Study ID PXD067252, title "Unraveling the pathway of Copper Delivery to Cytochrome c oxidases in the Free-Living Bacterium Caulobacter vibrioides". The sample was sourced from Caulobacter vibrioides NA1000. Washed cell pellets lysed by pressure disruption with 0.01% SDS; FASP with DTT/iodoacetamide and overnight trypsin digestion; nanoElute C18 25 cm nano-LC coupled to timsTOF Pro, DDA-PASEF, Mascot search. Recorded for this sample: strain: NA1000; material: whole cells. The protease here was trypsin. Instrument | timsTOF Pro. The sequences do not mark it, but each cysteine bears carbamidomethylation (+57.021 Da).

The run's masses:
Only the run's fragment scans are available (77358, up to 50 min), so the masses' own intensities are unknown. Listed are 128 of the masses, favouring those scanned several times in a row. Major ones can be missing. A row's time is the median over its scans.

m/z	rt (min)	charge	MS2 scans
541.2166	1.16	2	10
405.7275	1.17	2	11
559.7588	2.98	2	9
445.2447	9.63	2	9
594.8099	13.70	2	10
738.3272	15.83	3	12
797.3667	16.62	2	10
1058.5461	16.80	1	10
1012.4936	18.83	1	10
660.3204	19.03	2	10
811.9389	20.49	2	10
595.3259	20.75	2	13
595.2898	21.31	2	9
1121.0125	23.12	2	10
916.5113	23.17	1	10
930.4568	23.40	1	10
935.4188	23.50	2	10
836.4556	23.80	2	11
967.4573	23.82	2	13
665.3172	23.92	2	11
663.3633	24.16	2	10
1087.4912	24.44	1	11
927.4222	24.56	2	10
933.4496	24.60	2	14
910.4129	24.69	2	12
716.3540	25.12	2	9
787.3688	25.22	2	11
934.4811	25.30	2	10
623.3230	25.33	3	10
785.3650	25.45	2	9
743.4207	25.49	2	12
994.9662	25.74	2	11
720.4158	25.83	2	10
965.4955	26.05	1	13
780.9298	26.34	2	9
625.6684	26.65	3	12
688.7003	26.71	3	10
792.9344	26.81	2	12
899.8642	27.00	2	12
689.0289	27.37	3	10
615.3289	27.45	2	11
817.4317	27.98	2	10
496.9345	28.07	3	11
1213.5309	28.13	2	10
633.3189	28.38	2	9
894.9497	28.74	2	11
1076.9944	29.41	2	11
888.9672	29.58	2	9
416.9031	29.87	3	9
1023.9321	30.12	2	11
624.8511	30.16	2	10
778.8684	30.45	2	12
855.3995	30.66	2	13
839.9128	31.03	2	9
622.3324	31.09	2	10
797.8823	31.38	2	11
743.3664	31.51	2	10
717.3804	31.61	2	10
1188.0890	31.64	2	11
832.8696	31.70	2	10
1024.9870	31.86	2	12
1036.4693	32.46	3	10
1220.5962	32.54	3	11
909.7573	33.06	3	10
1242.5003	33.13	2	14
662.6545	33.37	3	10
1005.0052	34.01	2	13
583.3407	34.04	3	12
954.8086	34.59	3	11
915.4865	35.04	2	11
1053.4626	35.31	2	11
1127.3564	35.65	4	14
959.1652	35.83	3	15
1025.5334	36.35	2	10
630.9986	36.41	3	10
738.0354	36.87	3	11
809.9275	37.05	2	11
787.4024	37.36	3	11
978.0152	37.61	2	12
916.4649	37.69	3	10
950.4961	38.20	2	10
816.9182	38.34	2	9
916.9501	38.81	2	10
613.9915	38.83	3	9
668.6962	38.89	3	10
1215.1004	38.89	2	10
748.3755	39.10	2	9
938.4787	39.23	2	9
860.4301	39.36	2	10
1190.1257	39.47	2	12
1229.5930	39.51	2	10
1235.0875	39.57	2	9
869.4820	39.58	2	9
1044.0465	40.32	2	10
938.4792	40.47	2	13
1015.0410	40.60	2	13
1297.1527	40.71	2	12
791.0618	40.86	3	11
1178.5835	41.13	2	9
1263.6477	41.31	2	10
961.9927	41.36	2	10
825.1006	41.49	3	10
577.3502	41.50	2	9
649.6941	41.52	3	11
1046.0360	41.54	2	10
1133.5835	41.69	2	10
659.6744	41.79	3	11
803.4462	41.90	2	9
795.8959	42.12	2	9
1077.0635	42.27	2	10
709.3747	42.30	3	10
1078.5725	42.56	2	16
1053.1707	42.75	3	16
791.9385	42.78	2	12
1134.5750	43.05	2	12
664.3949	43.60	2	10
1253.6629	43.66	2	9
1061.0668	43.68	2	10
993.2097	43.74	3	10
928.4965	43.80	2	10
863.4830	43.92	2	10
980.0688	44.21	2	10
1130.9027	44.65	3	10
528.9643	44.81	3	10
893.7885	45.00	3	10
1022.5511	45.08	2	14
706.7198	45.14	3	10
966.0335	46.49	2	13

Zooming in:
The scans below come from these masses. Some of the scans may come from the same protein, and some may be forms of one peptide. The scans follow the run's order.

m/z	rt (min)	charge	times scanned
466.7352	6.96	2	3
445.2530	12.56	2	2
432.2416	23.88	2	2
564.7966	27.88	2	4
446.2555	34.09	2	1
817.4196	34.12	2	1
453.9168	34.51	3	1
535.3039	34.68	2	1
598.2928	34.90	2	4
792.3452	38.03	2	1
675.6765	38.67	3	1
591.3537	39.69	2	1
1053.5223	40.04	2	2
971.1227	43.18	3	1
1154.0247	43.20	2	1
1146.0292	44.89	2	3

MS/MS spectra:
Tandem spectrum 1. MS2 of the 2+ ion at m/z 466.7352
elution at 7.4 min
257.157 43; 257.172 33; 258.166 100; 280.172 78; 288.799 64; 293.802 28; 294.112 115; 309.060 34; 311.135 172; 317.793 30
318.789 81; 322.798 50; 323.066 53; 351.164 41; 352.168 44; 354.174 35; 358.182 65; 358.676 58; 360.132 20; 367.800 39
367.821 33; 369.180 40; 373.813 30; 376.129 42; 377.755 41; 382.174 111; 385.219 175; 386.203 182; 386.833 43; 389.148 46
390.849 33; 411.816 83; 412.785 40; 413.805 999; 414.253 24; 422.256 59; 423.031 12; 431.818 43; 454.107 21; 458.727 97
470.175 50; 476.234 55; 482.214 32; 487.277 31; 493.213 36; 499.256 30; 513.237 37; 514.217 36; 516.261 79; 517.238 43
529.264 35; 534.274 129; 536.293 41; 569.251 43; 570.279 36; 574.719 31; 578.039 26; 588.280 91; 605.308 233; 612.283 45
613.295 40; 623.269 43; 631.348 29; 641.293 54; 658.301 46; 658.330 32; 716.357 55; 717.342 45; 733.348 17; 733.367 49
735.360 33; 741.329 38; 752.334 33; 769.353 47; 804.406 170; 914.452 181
Leading candidate: QAQAMQQK
Match probability: 0.99
From: Nucleoid-associated protein CCNA_00269 (CCNA_00269, B8GYD9)
Assigned peaks: 311.135 b3-NH3, 358.676 y6-NH3++, 382.174 b4-NH3, 385.219 y3-H2O, 386.203 y3-NH3, 516.261 y4-H2O, 534.274 y4, 588.280 y5-NH3, 605.308 y5, 658.301 b6, 733.367 y6, 804.406 y7

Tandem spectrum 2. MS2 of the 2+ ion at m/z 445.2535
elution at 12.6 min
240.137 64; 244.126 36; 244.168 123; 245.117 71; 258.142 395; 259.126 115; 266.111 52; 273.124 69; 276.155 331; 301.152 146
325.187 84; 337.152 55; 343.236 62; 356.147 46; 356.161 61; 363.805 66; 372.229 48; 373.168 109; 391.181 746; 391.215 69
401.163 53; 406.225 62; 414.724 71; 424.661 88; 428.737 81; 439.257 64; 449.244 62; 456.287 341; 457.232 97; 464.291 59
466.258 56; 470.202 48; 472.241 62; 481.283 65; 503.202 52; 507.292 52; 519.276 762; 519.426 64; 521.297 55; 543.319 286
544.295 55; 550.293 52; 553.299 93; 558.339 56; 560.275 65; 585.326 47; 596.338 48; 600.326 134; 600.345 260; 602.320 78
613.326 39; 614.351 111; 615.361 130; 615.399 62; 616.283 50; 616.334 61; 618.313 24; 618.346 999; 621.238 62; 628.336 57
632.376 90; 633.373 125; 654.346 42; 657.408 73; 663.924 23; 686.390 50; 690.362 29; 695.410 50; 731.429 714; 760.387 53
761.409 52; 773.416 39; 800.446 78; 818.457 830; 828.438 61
Leading candidate: ASLVKDEK
Match probability: 0.99
From: VWA domain-containing protein (CCNA_02155, A0A0H3C952)
Assigned peaks: 244.168 a3, 258.142 y2-H2O, 259.126 y2-NH3, 276.155 y2, 373.168 y3-H2O, 391.181 y3, 472.241 VKDE internal, 519.276 y4, 596.338 b6-H2O, 614.351 b6, 618.346 y5, 731.429 y6, 800.446 y7-H2O, 818.457 y7

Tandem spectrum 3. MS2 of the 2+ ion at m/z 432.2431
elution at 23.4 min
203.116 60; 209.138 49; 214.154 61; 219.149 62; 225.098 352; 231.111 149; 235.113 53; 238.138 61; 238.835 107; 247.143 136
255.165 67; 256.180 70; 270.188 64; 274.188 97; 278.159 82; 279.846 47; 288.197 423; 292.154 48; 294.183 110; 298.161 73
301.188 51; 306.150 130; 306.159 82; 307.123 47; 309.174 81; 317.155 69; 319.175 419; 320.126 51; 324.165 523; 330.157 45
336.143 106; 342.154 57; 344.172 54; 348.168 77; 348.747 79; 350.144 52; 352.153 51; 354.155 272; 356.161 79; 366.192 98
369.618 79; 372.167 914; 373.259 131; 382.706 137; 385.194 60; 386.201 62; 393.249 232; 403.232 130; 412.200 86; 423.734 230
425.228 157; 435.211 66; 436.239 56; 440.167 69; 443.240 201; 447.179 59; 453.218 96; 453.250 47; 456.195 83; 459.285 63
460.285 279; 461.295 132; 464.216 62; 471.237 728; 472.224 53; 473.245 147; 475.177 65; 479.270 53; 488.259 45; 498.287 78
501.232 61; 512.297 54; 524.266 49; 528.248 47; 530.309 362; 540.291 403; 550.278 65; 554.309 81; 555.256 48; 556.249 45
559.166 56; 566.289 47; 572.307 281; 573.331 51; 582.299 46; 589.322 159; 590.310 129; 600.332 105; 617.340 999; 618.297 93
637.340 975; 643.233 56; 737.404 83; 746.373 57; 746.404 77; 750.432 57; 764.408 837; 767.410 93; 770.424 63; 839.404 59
Leading candidate: VFSHVFK
Match probability: 0.95
From: VWA domain-containing protein (CCNA_02155, A0A0H3C952)
Assigned peaks: 219.149 a2, 247.143 b2, 294.183 y2, 309.174 y5++, 324.165 SHV internal, 354.155 FSH-H2O internal, 372.167 FSH internal, 382.706 y6++, 393.249 y3, 423.734 parent-NH3++, 443.240 a4, 453.218 b4-H2O, 471.237 b4, 512.297 y4-H2O, 530.309 y4, 617.340 y5, 746.404 y6-H2O, 764.408 y6

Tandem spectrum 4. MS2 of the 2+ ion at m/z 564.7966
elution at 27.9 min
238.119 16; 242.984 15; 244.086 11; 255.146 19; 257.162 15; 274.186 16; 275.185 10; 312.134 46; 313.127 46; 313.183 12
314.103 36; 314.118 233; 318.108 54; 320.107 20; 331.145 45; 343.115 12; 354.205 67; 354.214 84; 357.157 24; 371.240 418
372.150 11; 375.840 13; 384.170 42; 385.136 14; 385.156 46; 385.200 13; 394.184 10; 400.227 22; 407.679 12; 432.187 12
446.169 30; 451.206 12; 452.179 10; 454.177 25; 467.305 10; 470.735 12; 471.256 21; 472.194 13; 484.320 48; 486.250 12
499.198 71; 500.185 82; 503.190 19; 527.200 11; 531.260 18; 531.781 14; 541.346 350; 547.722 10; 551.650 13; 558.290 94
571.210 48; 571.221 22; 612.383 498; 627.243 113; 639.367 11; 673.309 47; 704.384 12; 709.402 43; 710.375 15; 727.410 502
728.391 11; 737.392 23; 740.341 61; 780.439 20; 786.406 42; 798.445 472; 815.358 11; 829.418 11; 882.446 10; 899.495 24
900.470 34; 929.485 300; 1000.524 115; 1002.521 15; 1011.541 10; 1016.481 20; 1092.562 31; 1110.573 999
Leading candidate: QAMADAGIPVR
Match probability: 0.99
From: Imidazole glycerol phosphate synthase subunit HisF (hisF, B8GW15)
Assigned peaks: 257.162 y2-NH3, 274.186 y2, 314.118 b3-NH3, 331.145 b3, 354.214 y3-NH3, 371.240 y3, 384.170 b4-H2O, 385.156 b4-NH3, 484.320 y4, 499.198 b5-H2O, 500.185 b5-NH3, 541.346 y5, 571.221 b6-NH3, 612.383 y6, 709.402 y7-H2O, 727.410 y7, 740.341 b8-H2O, 780.439 y8-H2O, 798.445 y8, 929.485 y9, 1000.524 y10

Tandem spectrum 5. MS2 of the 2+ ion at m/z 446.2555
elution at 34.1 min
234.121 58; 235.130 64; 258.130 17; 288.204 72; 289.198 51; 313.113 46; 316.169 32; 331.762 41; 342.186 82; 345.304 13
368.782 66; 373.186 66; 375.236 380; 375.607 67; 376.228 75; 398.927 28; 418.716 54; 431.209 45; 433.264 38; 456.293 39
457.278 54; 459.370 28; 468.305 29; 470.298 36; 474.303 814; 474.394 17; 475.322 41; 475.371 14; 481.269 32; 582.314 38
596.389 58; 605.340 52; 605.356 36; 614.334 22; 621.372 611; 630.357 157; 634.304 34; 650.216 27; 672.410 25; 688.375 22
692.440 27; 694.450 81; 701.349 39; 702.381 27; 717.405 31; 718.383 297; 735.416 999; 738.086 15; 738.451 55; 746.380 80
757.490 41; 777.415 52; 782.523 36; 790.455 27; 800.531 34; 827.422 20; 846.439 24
Leading candidate: GVNFVSLR
Match probability: 0.99
From: Imidazole glycerol phosphate synthase subunit HisF (hisF, B8GW15)
Assigned peaks: 288.204 y2, 375.236 y3, 456.293 y4-H2O, 457.278 y4-NH3, 474.303 y4, 621.372 y5, 718.383 y6-NH3, 735.416 y6

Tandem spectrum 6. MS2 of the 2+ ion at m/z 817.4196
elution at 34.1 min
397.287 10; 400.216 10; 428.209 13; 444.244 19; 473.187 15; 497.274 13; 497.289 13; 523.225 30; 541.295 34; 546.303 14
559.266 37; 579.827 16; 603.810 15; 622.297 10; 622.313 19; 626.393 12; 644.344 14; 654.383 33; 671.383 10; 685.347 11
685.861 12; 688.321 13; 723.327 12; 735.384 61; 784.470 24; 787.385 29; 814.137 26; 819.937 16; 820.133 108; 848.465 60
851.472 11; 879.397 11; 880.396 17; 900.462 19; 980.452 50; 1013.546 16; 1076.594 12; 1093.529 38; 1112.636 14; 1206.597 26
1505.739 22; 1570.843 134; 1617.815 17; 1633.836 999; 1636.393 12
Leading candidate: GAGEILLTSMDRDGAK
Match probability: 0.90
From: Imidazole glycerol phosphate synthase subunit HisF (hisF, B8GW15)
Assigned peaks: 400.216 a5, 428.209 b5, 541.295 b6, 546.303 y5, 603.810 y11++, 654.383 b7, 879.397 y8, 980.452 y9, 1093.529 y10, 1206.597 y11, 1505.739 y14
Probable second peptide in the scan: KSDIDEVILVGGM(ox)SR, charge 2, m/z 817.92; its peaks: 444.244 b4, 523.225 y5, 622.297 y6, 735.384 y7, 787.385 b7, 848.465 y8, 900.462 b8, 1013.546 b9

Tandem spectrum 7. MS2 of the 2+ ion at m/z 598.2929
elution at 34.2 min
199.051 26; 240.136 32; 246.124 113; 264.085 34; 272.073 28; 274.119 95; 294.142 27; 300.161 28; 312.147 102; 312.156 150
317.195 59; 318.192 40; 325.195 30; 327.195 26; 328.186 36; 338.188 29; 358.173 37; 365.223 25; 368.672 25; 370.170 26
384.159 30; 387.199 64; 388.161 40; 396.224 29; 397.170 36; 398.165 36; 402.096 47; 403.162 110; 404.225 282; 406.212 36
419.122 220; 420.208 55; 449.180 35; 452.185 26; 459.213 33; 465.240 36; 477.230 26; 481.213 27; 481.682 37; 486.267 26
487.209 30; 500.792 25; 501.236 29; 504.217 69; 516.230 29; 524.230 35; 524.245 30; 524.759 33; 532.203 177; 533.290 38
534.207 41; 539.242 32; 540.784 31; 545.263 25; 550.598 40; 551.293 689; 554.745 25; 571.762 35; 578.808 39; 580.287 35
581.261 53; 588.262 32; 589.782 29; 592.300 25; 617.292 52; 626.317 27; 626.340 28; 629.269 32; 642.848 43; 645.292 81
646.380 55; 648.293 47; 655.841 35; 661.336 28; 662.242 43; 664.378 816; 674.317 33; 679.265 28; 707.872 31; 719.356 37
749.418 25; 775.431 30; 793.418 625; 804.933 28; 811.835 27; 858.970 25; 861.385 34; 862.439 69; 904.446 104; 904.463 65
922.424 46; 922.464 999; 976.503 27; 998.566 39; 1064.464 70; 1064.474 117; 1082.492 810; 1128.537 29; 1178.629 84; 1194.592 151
Leading candidate: LCEELFSAAR
Match probability: 0.99
From: VWA domain-containing protein (CCNA_02155, A0A0H3C952)
Assigned peaks: 246.124 a2, 274.119 b2, 300.161 y3-NH3, 317.195 y3, 387.199 y4-NH3, 403.162 b3, 404.225 y4, 419.122 CEE internal, 477.230 ELFS internal, 532.203 b4, 533.290 y5-H2O, 551.293 y5, 589.782 parent-NH3++, 617.292 a5, 645.292 b5, 664.378 y6, 793.418 y7, 861.385 b7-H2O, 904.446 y8-H2O, 922.464 y8, 1064.474 y9-H2O, 1082.492 y9

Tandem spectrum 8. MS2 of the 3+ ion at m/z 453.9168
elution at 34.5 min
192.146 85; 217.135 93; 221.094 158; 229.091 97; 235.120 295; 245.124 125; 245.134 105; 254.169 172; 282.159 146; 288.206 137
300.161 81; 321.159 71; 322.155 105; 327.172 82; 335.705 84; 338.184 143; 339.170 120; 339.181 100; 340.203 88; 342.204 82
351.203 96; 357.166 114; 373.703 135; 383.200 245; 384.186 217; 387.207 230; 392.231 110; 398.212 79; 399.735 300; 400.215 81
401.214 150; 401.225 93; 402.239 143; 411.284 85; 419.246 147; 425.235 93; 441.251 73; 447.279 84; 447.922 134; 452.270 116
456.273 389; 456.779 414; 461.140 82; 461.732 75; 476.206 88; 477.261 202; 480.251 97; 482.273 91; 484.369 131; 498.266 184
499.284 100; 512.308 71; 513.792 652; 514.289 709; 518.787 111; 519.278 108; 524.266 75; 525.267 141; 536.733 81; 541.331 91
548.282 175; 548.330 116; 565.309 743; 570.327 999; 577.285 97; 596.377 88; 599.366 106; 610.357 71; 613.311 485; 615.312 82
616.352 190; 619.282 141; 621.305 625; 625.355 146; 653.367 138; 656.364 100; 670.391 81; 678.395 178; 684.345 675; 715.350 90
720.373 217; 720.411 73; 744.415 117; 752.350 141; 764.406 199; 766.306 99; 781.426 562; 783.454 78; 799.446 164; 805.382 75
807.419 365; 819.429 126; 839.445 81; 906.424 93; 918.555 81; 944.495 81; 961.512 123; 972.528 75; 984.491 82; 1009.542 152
Leading candidate: GYLDIQLRPER
Match probability: 0.99
From: VWA domain-containing protein (CCNA_02155, A0A0H3C952)
Assigned peaks: 221.094 b2, 335.705 y5++, 342.204 LDI internal, 383.200 y3-H2O, 384.186 y3-NH3, 399.735 y6++, 401.214 y3, 447.922 parent-H2O+++, 456.273 y7++, 456.779 y7++ 13C, 513.792 y8++, 514.289 y8++ 13C, 570.327 y9++, 653.367 y5-NH3, 670.391 y5, 781.426 y6-NH3, 1009.542 y8-NH3

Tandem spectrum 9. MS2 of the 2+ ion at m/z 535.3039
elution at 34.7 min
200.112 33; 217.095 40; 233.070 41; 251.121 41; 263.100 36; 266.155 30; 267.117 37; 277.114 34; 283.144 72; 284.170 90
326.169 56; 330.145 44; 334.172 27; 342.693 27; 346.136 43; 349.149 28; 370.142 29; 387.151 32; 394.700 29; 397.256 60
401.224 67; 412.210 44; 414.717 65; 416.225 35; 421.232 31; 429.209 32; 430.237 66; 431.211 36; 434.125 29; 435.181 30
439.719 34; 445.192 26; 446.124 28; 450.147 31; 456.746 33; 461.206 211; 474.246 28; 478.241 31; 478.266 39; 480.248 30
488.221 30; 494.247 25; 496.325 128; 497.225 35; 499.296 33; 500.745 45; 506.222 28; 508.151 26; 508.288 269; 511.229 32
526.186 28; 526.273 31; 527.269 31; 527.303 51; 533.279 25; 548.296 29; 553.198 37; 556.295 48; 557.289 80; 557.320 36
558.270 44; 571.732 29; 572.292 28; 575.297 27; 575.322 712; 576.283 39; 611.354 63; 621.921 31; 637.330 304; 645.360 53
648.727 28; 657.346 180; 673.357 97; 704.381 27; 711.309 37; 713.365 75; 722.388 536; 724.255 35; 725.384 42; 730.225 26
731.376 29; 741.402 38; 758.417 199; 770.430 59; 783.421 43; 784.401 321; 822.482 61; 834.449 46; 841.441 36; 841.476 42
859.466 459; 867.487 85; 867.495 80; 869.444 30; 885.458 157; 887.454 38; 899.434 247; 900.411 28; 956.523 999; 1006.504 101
Leading candidate: IPTFDVLHK
Match probability: 0.99
From: VWA domain-containing protein (CCNA_02155, A0A0H3C952)
Assigned peaks: 284.170 y2, 397.256 y3, 421.232 y7-H2O++, 430.237 y7++, 461.206 PTFD internal, 496.325 y4, 611.354 y5, 645.360 a6, 673.357 b6, 741.402 y6-NH3, 758.417 y6, 859.466 y7, 956.523 y8
Probable second peptide in the scan: GGAYFPMTVK, charge 2, m/z 535.77; its peaks: 349.149 b4, 478.266 y4, 575.322 y5, 722.388 y6, 885.458 y7

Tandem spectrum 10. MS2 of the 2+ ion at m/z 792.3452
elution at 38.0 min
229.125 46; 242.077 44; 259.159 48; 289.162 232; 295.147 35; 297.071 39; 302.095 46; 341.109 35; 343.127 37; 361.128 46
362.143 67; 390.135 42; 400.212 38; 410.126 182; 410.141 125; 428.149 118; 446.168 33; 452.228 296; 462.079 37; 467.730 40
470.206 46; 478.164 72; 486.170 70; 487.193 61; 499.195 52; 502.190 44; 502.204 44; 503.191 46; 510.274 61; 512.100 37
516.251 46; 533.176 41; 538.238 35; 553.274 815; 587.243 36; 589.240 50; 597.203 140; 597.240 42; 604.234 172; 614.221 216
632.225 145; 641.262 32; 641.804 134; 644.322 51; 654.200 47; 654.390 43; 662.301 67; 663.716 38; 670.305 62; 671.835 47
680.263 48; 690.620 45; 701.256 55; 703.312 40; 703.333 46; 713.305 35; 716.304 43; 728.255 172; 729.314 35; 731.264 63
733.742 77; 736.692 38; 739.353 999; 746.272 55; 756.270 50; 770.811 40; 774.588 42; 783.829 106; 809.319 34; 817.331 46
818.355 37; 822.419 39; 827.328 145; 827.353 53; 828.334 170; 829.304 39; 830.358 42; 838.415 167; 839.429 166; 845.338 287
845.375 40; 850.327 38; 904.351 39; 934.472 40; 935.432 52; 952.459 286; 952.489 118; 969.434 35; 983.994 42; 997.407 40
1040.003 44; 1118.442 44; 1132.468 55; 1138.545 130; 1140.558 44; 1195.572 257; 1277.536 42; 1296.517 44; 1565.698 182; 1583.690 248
Leading candidate: EDGSGWNVWTYGGR
Match probability: 0.99
From: Imidazole glycerol phosphate synthase subunit HisF (hisF, B8GW15)
Assigned peaks: 289.162 y3, 302.095 b3, 428.149 b5-H2O, 452.228 y4, 467.730 y8-H2O++, 553.274 y5, 604.234 a6, 614.221 b6-H2O, 632.225 b6, 641.804 y11++, 670.305 y12++, 728.255 b7-H2O, 739.353 y6, 746.272 b7, 783.829 parent-NH3++, 827.328 b8-H2O, 838.415 y7, 845.338 b8, 934.472 y8-H2O, 935.432 y8-NH3, 952.459 y8, 1132.468 b10, 1138.545 y9, 1195.572 y10, 1277.536 b11-H2O, 1583.690 parent

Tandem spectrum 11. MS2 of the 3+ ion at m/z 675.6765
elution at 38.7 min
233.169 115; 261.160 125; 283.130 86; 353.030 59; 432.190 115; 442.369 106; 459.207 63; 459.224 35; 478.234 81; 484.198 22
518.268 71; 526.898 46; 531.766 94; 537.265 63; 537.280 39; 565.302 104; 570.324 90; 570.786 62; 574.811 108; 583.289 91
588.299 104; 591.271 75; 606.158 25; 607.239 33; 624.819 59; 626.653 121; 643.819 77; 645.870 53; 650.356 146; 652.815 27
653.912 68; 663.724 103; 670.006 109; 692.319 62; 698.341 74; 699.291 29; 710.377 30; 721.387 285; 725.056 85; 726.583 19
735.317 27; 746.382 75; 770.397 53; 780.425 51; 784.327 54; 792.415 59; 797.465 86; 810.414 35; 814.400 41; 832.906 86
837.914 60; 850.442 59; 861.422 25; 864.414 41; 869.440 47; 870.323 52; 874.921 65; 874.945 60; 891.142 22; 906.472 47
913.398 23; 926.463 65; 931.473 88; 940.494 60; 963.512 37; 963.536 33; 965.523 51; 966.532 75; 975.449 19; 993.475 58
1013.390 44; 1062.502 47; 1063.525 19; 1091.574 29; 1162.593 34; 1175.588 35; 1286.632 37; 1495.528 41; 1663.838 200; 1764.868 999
Leading candidate: FLTDEEKAQIEALGGFEK
Match probability: 0.99
From: VWA domain-containing protein (CCNA_02155, A0A0H3C952)
Assigned peaks: 233.169 a2, 261.160 b2, 459.207 LTDE internal, 459.224 b4-H2O, 531.766 b9++, 537.265 y5, 537.280 y10-H2O++, 588.299 b10++, 626.653 y17+++, 643.819 b11-H2O++, 650.356 y6, 652.815 b11++, 670.006 parent-NH3+++, 710.377 y13++, 721.387 y7, 735.317 b6, 850.442 y8, 963.512 y9, 1062.502 b9, 1091.574 y10, 1162.593 y11, 1175.588 b10, 1286.632 b11-H2O, 1663.838 y15, 1764.868 y16

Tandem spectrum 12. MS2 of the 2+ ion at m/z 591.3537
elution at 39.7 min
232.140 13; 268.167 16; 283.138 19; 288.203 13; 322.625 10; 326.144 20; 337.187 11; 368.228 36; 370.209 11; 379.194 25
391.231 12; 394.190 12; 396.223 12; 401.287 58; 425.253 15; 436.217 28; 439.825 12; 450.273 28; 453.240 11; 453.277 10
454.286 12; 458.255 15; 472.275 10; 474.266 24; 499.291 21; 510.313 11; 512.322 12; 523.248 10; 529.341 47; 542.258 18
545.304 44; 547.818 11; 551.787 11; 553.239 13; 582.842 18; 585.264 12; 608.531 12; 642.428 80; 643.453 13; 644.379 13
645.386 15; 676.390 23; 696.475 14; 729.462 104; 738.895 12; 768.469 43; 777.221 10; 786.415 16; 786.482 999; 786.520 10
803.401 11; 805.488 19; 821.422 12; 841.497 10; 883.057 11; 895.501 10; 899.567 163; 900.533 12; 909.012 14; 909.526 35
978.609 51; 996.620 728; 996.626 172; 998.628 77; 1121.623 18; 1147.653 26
Leading candidate: ANPIGSLQLLR
Match probability: 0.99
From: Major facilitator superfamily transporter (CCNA_01340, A0A0H3C939)
Assigned peaks: 268.167 PIG internal, 283.138 b3, 288.203 y2, 368.228 a4, 379.194 b4-NH3, 396.223 b4, 401.287 y3, 425.253 a5, 436.217 b5-NH3, 453.240 b5, 512.322 y4-NH3, 523.248 b6-NH3, 529.341 y4, 582.842 parent-NH3++, 642.428 y5, 729.462 y6, 768.469 y7-H2O, 786.482 y7, 899.567 y8, 978.609 y9-H2O, 996.620 y9

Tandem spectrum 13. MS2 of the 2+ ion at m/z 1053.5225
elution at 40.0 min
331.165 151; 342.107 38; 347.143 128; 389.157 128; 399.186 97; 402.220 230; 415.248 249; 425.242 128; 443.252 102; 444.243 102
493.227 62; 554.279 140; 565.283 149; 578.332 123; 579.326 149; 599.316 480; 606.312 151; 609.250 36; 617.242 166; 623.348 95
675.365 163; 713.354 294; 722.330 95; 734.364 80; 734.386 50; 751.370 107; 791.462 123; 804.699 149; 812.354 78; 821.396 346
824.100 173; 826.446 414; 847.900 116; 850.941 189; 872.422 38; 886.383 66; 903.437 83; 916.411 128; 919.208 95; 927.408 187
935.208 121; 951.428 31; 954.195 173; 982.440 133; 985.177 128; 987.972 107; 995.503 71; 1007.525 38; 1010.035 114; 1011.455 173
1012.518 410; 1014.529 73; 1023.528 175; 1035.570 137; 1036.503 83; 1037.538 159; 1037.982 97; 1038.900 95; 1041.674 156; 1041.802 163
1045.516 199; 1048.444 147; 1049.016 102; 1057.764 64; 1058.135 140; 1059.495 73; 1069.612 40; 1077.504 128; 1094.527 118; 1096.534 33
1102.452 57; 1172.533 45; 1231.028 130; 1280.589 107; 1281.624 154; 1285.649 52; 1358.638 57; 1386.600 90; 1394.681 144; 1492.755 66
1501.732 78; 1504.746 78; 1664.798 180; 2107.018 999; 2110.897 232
Leading candidate: VTEIYQSCIWLNPTPER
Match probability: 0.99
From: VWA domain-containing protein (CCNA_02155, A0A0H3C952)
Assigned peaks: 425.242 b4-H2O, 443.252 b4, 599.316 y5, 606.312 b5, 713.354 y6, 734.364 b6, 821.396 b7, 826.446 y7, 995.503 y8-NH3, 1012.518 y8, 1077.504 b9-NH3, 1094.527 b9, 1280.589 b10, 1285.649 y10

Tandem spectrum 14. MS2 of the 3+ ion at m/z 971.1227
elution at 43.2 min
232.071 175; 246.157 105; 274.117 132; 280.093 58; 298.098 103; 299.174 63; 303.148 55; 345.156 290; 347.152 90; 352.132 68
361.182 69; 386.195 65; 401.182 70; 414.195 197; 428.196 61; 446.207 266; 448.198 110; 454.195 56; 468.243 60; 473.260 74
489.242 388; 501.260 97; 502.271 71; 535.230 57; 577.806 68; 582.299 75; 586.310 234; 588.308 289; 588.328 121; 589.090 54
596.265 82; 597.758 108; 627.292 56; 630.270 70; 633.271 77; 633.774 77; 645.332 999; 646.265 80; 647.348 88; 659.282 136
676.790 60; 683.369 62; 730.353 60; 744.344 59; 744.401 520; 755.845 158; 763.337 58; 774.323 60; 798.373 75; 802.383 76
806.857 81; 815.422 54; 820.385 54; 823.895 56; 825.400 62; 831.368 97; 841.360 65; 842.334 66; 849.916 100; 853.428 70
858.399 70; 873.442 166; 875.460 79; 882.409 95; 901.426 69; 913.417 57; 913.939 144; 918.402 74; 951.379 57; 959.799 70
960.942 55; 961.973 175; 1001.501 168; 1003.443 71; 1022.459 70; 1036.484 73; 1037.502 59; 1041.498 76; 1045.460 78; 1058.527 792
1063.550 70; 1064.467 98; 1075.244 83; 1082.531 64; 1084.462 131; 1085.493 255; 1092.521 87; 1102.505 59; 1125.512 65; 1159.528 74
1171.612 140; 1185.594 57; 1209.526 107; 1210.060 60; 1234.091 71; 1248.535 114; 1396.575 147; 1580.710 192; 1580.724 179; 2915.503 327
Leading candidate: CLATPEGQSTYGMIACIGQEVGVQDAR
Match probability: 0.99
From: Lysozyme inhibitor LprI-like N-terminal domain-containing protein (CCNA_03086, A0A0H3CCB9)
Assigned peaks: 246.157 y2, 274.117 b2, 299.174 IGQ internal, 345.156 b3, 352.132 YGM internal, 361.182 y3, 428.196 b4-H2O, 446.207 b4, 489.242 y4, 501.260 y9++, 586.310 y11++, 588.308 y5, 645.332 y6, 744.401 y7, 823.895 y15++, 873.442 y8, 1001.501 y9, 1041.498 y10-NH3, 1045.460 b10, 1058.527 y10, 1171.612 y11, 1248.535 b12-NH3, 1396.575 b13, 1580.710 b15

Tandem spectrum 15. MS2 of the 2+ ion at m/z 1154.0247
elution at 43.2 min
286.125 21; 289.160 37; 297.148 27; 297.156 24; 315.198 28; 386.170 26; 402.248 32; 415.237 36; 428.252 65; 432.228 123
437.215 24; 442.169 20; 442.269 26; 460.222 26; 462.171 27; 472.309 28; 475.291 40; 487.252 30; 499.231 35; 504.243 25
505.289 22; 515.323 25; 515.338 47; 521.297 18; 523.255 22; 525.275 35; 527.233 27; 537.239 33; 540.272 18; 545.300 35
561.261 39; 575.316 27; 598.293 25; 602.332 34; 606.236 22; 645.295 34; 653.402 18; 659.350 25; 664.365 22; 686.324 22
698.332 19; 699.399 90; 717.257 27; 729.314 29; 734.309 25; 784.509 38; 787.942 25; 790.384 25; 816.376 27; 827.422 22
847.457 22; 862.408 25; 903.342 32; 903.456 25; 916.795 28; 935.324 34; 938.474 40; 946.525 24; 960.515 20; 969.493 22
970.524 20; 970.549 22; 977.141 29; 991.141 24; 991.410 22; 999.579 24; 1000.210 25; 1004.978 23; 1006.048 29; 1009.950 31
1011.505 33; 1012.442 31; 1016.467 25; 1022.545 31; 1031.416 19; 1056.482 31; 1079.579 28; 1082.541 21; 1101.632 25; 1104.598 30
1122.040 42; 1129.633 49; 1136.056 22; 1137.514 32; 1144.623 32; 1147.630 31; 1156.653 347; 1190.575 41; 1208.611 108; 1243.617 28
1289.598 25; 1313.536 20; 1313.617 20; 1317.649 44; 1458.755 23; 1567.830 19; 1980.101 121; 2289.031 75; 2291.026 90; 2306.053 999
Leading candidate: QAQMM(ox)QDAAGPMAGLMGGLPGMK
Match probability: 0.80
Not ruled out: QAQM(ox)MQDAAGPMAGLMGGLPGMK [0.10]
The doubt is over which residue is modified.
From: Nucleoid-associated protein CCNA_00269 (CCNA_00269, B8GYD9)
Assigned peaks under the best match: 432.228 y4, 442.169 b4-NH3, 602.332 y6, 606.236 b5, 659.350 y7, 717.257 b6-NH3, 734.309 b6, 790.384 y8, 903.342 b8-NH3, 960.515 y10, 991.410 b9, 1458.755 y16

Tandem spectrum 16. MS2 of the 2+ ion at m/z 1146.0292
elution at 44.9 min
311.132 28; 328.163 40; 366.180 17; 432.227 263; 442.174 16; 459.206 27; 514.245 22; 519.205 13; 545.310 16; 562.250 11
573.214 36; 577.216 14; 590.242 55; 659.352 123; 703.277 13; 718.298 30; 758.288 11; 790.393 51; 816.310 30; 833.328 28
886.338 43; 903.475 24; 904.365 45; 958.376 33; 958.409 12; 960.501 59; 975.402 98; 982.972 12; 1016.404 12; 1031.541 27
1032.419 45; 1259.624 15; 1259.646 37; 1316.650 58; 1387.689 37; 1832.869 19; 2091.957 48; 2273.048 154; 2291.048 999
Leading candidate: QAQMMQDAAGPMAGLMGGLPGMK
Match probability: 0.99
From: Nucleoid-associated protein CCNA_00269 (CCNA_00269, B8GYD9)
Assigned peaks: 311.132 b3-NH3, 328.163 b3, 432.227 y4, 442.174 b4-NH3, 459.206 b4, 519.205 QMMQ internal, 545.310 y5, 562.250 a5, 573.214 b5-NH3, 590.242 b5, 659.352 y7, 718.298 b6, 790.393 y8, 816.310 b7-NH3, 833.328 b7, 886.338 b8-H2O, 903.475 y9, 904.365 b8, 958.376 b9-NH3, 960.501 y10, 975.402 b9, 1031.541 y11, 1032.419 b10, 1259.624 y13, 1316.650 y14, 1387.689 y15, 1832.869 y19, 2091.957 y21, 2291.048 parent

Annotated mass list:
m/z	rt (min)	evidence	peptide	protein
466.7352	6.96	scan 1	QAQAMQQK	CCNA_00269
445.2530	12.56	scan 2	ASLVKDEK	VWA domain-containing protein (A0A0H3C952)
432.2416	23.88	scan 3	VFSHVFK	VWA domain-containing protein (A0A0H3C952)
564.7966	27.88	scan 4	QAMADAGIPVR	hisF
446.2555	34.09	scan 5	GVNFVSLR	hisF
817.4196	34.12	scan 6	GAGEILLTSMDRDGAK	hisF
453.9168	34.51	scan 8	GYLDIQLRPER	VWA domain-containing protein (A0A0H3C952)
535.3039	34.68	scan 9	IPTFDVLHK	VWA domain-containing protein (A0A0H3C952)
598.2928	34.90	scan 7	LCEELFSAAR	VWA domain-containing protein (A0A0H3C952)
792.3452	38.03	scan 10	EDGSGWNVWTYGGR	hisF
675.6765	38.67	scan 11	FLTDEEKAQIEALGGFEK	VWA domain-containing protein (A0A0H3C952)
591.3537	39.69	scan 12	ANPIGSLQLLR	Major facilitator superfamily transporter (A0A0H3C939)
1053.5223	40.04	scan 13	VTEIYQSCIWLNPTPER	VWA domain-containing protein (A0A0H3C952)
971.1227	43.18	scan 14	CLATPEGQSTYGMIACIGQEVGVQDAR	Lysozyme inhibitor LprI-like N-terminal domain-containing protein (A0A0H3CCB9)
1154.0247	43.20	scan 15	QAQMM(ox)QDAAGPMAGLMGGLPGMK (site uncertain)	CCNA_00269
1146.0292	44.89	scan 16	QAQMMQDAAGPMAGLMGGLPGMK	CCNA_00269

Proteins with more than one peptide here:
- Scans 1, 15 and 16: 2 peptides of Nucleoid-associated protein CCNA_00269 (CCNA_00269, B8GYD9). These scans cover residues 10-17 and 86-108 of its 109 residues.
- Scans 2, 3, 7, 8, 9, 11 and 13: 7 peptides of VWA domain-containing protein (CCNA_02155, A0A0H3C952). These scans cover residues 46-53, 61-67, 92-109, 217-227, 249-258, 289-297 and 339-355 of its 392 residues.
- Scans 4, 5, 6 and 10: 4 peptides of Imidazole glycerol phosphate synthase subunit HisF (hisF, B8GW15). These scans cover residues 20-27, 135-148, 166-181 and 242-252 of its 260 residues.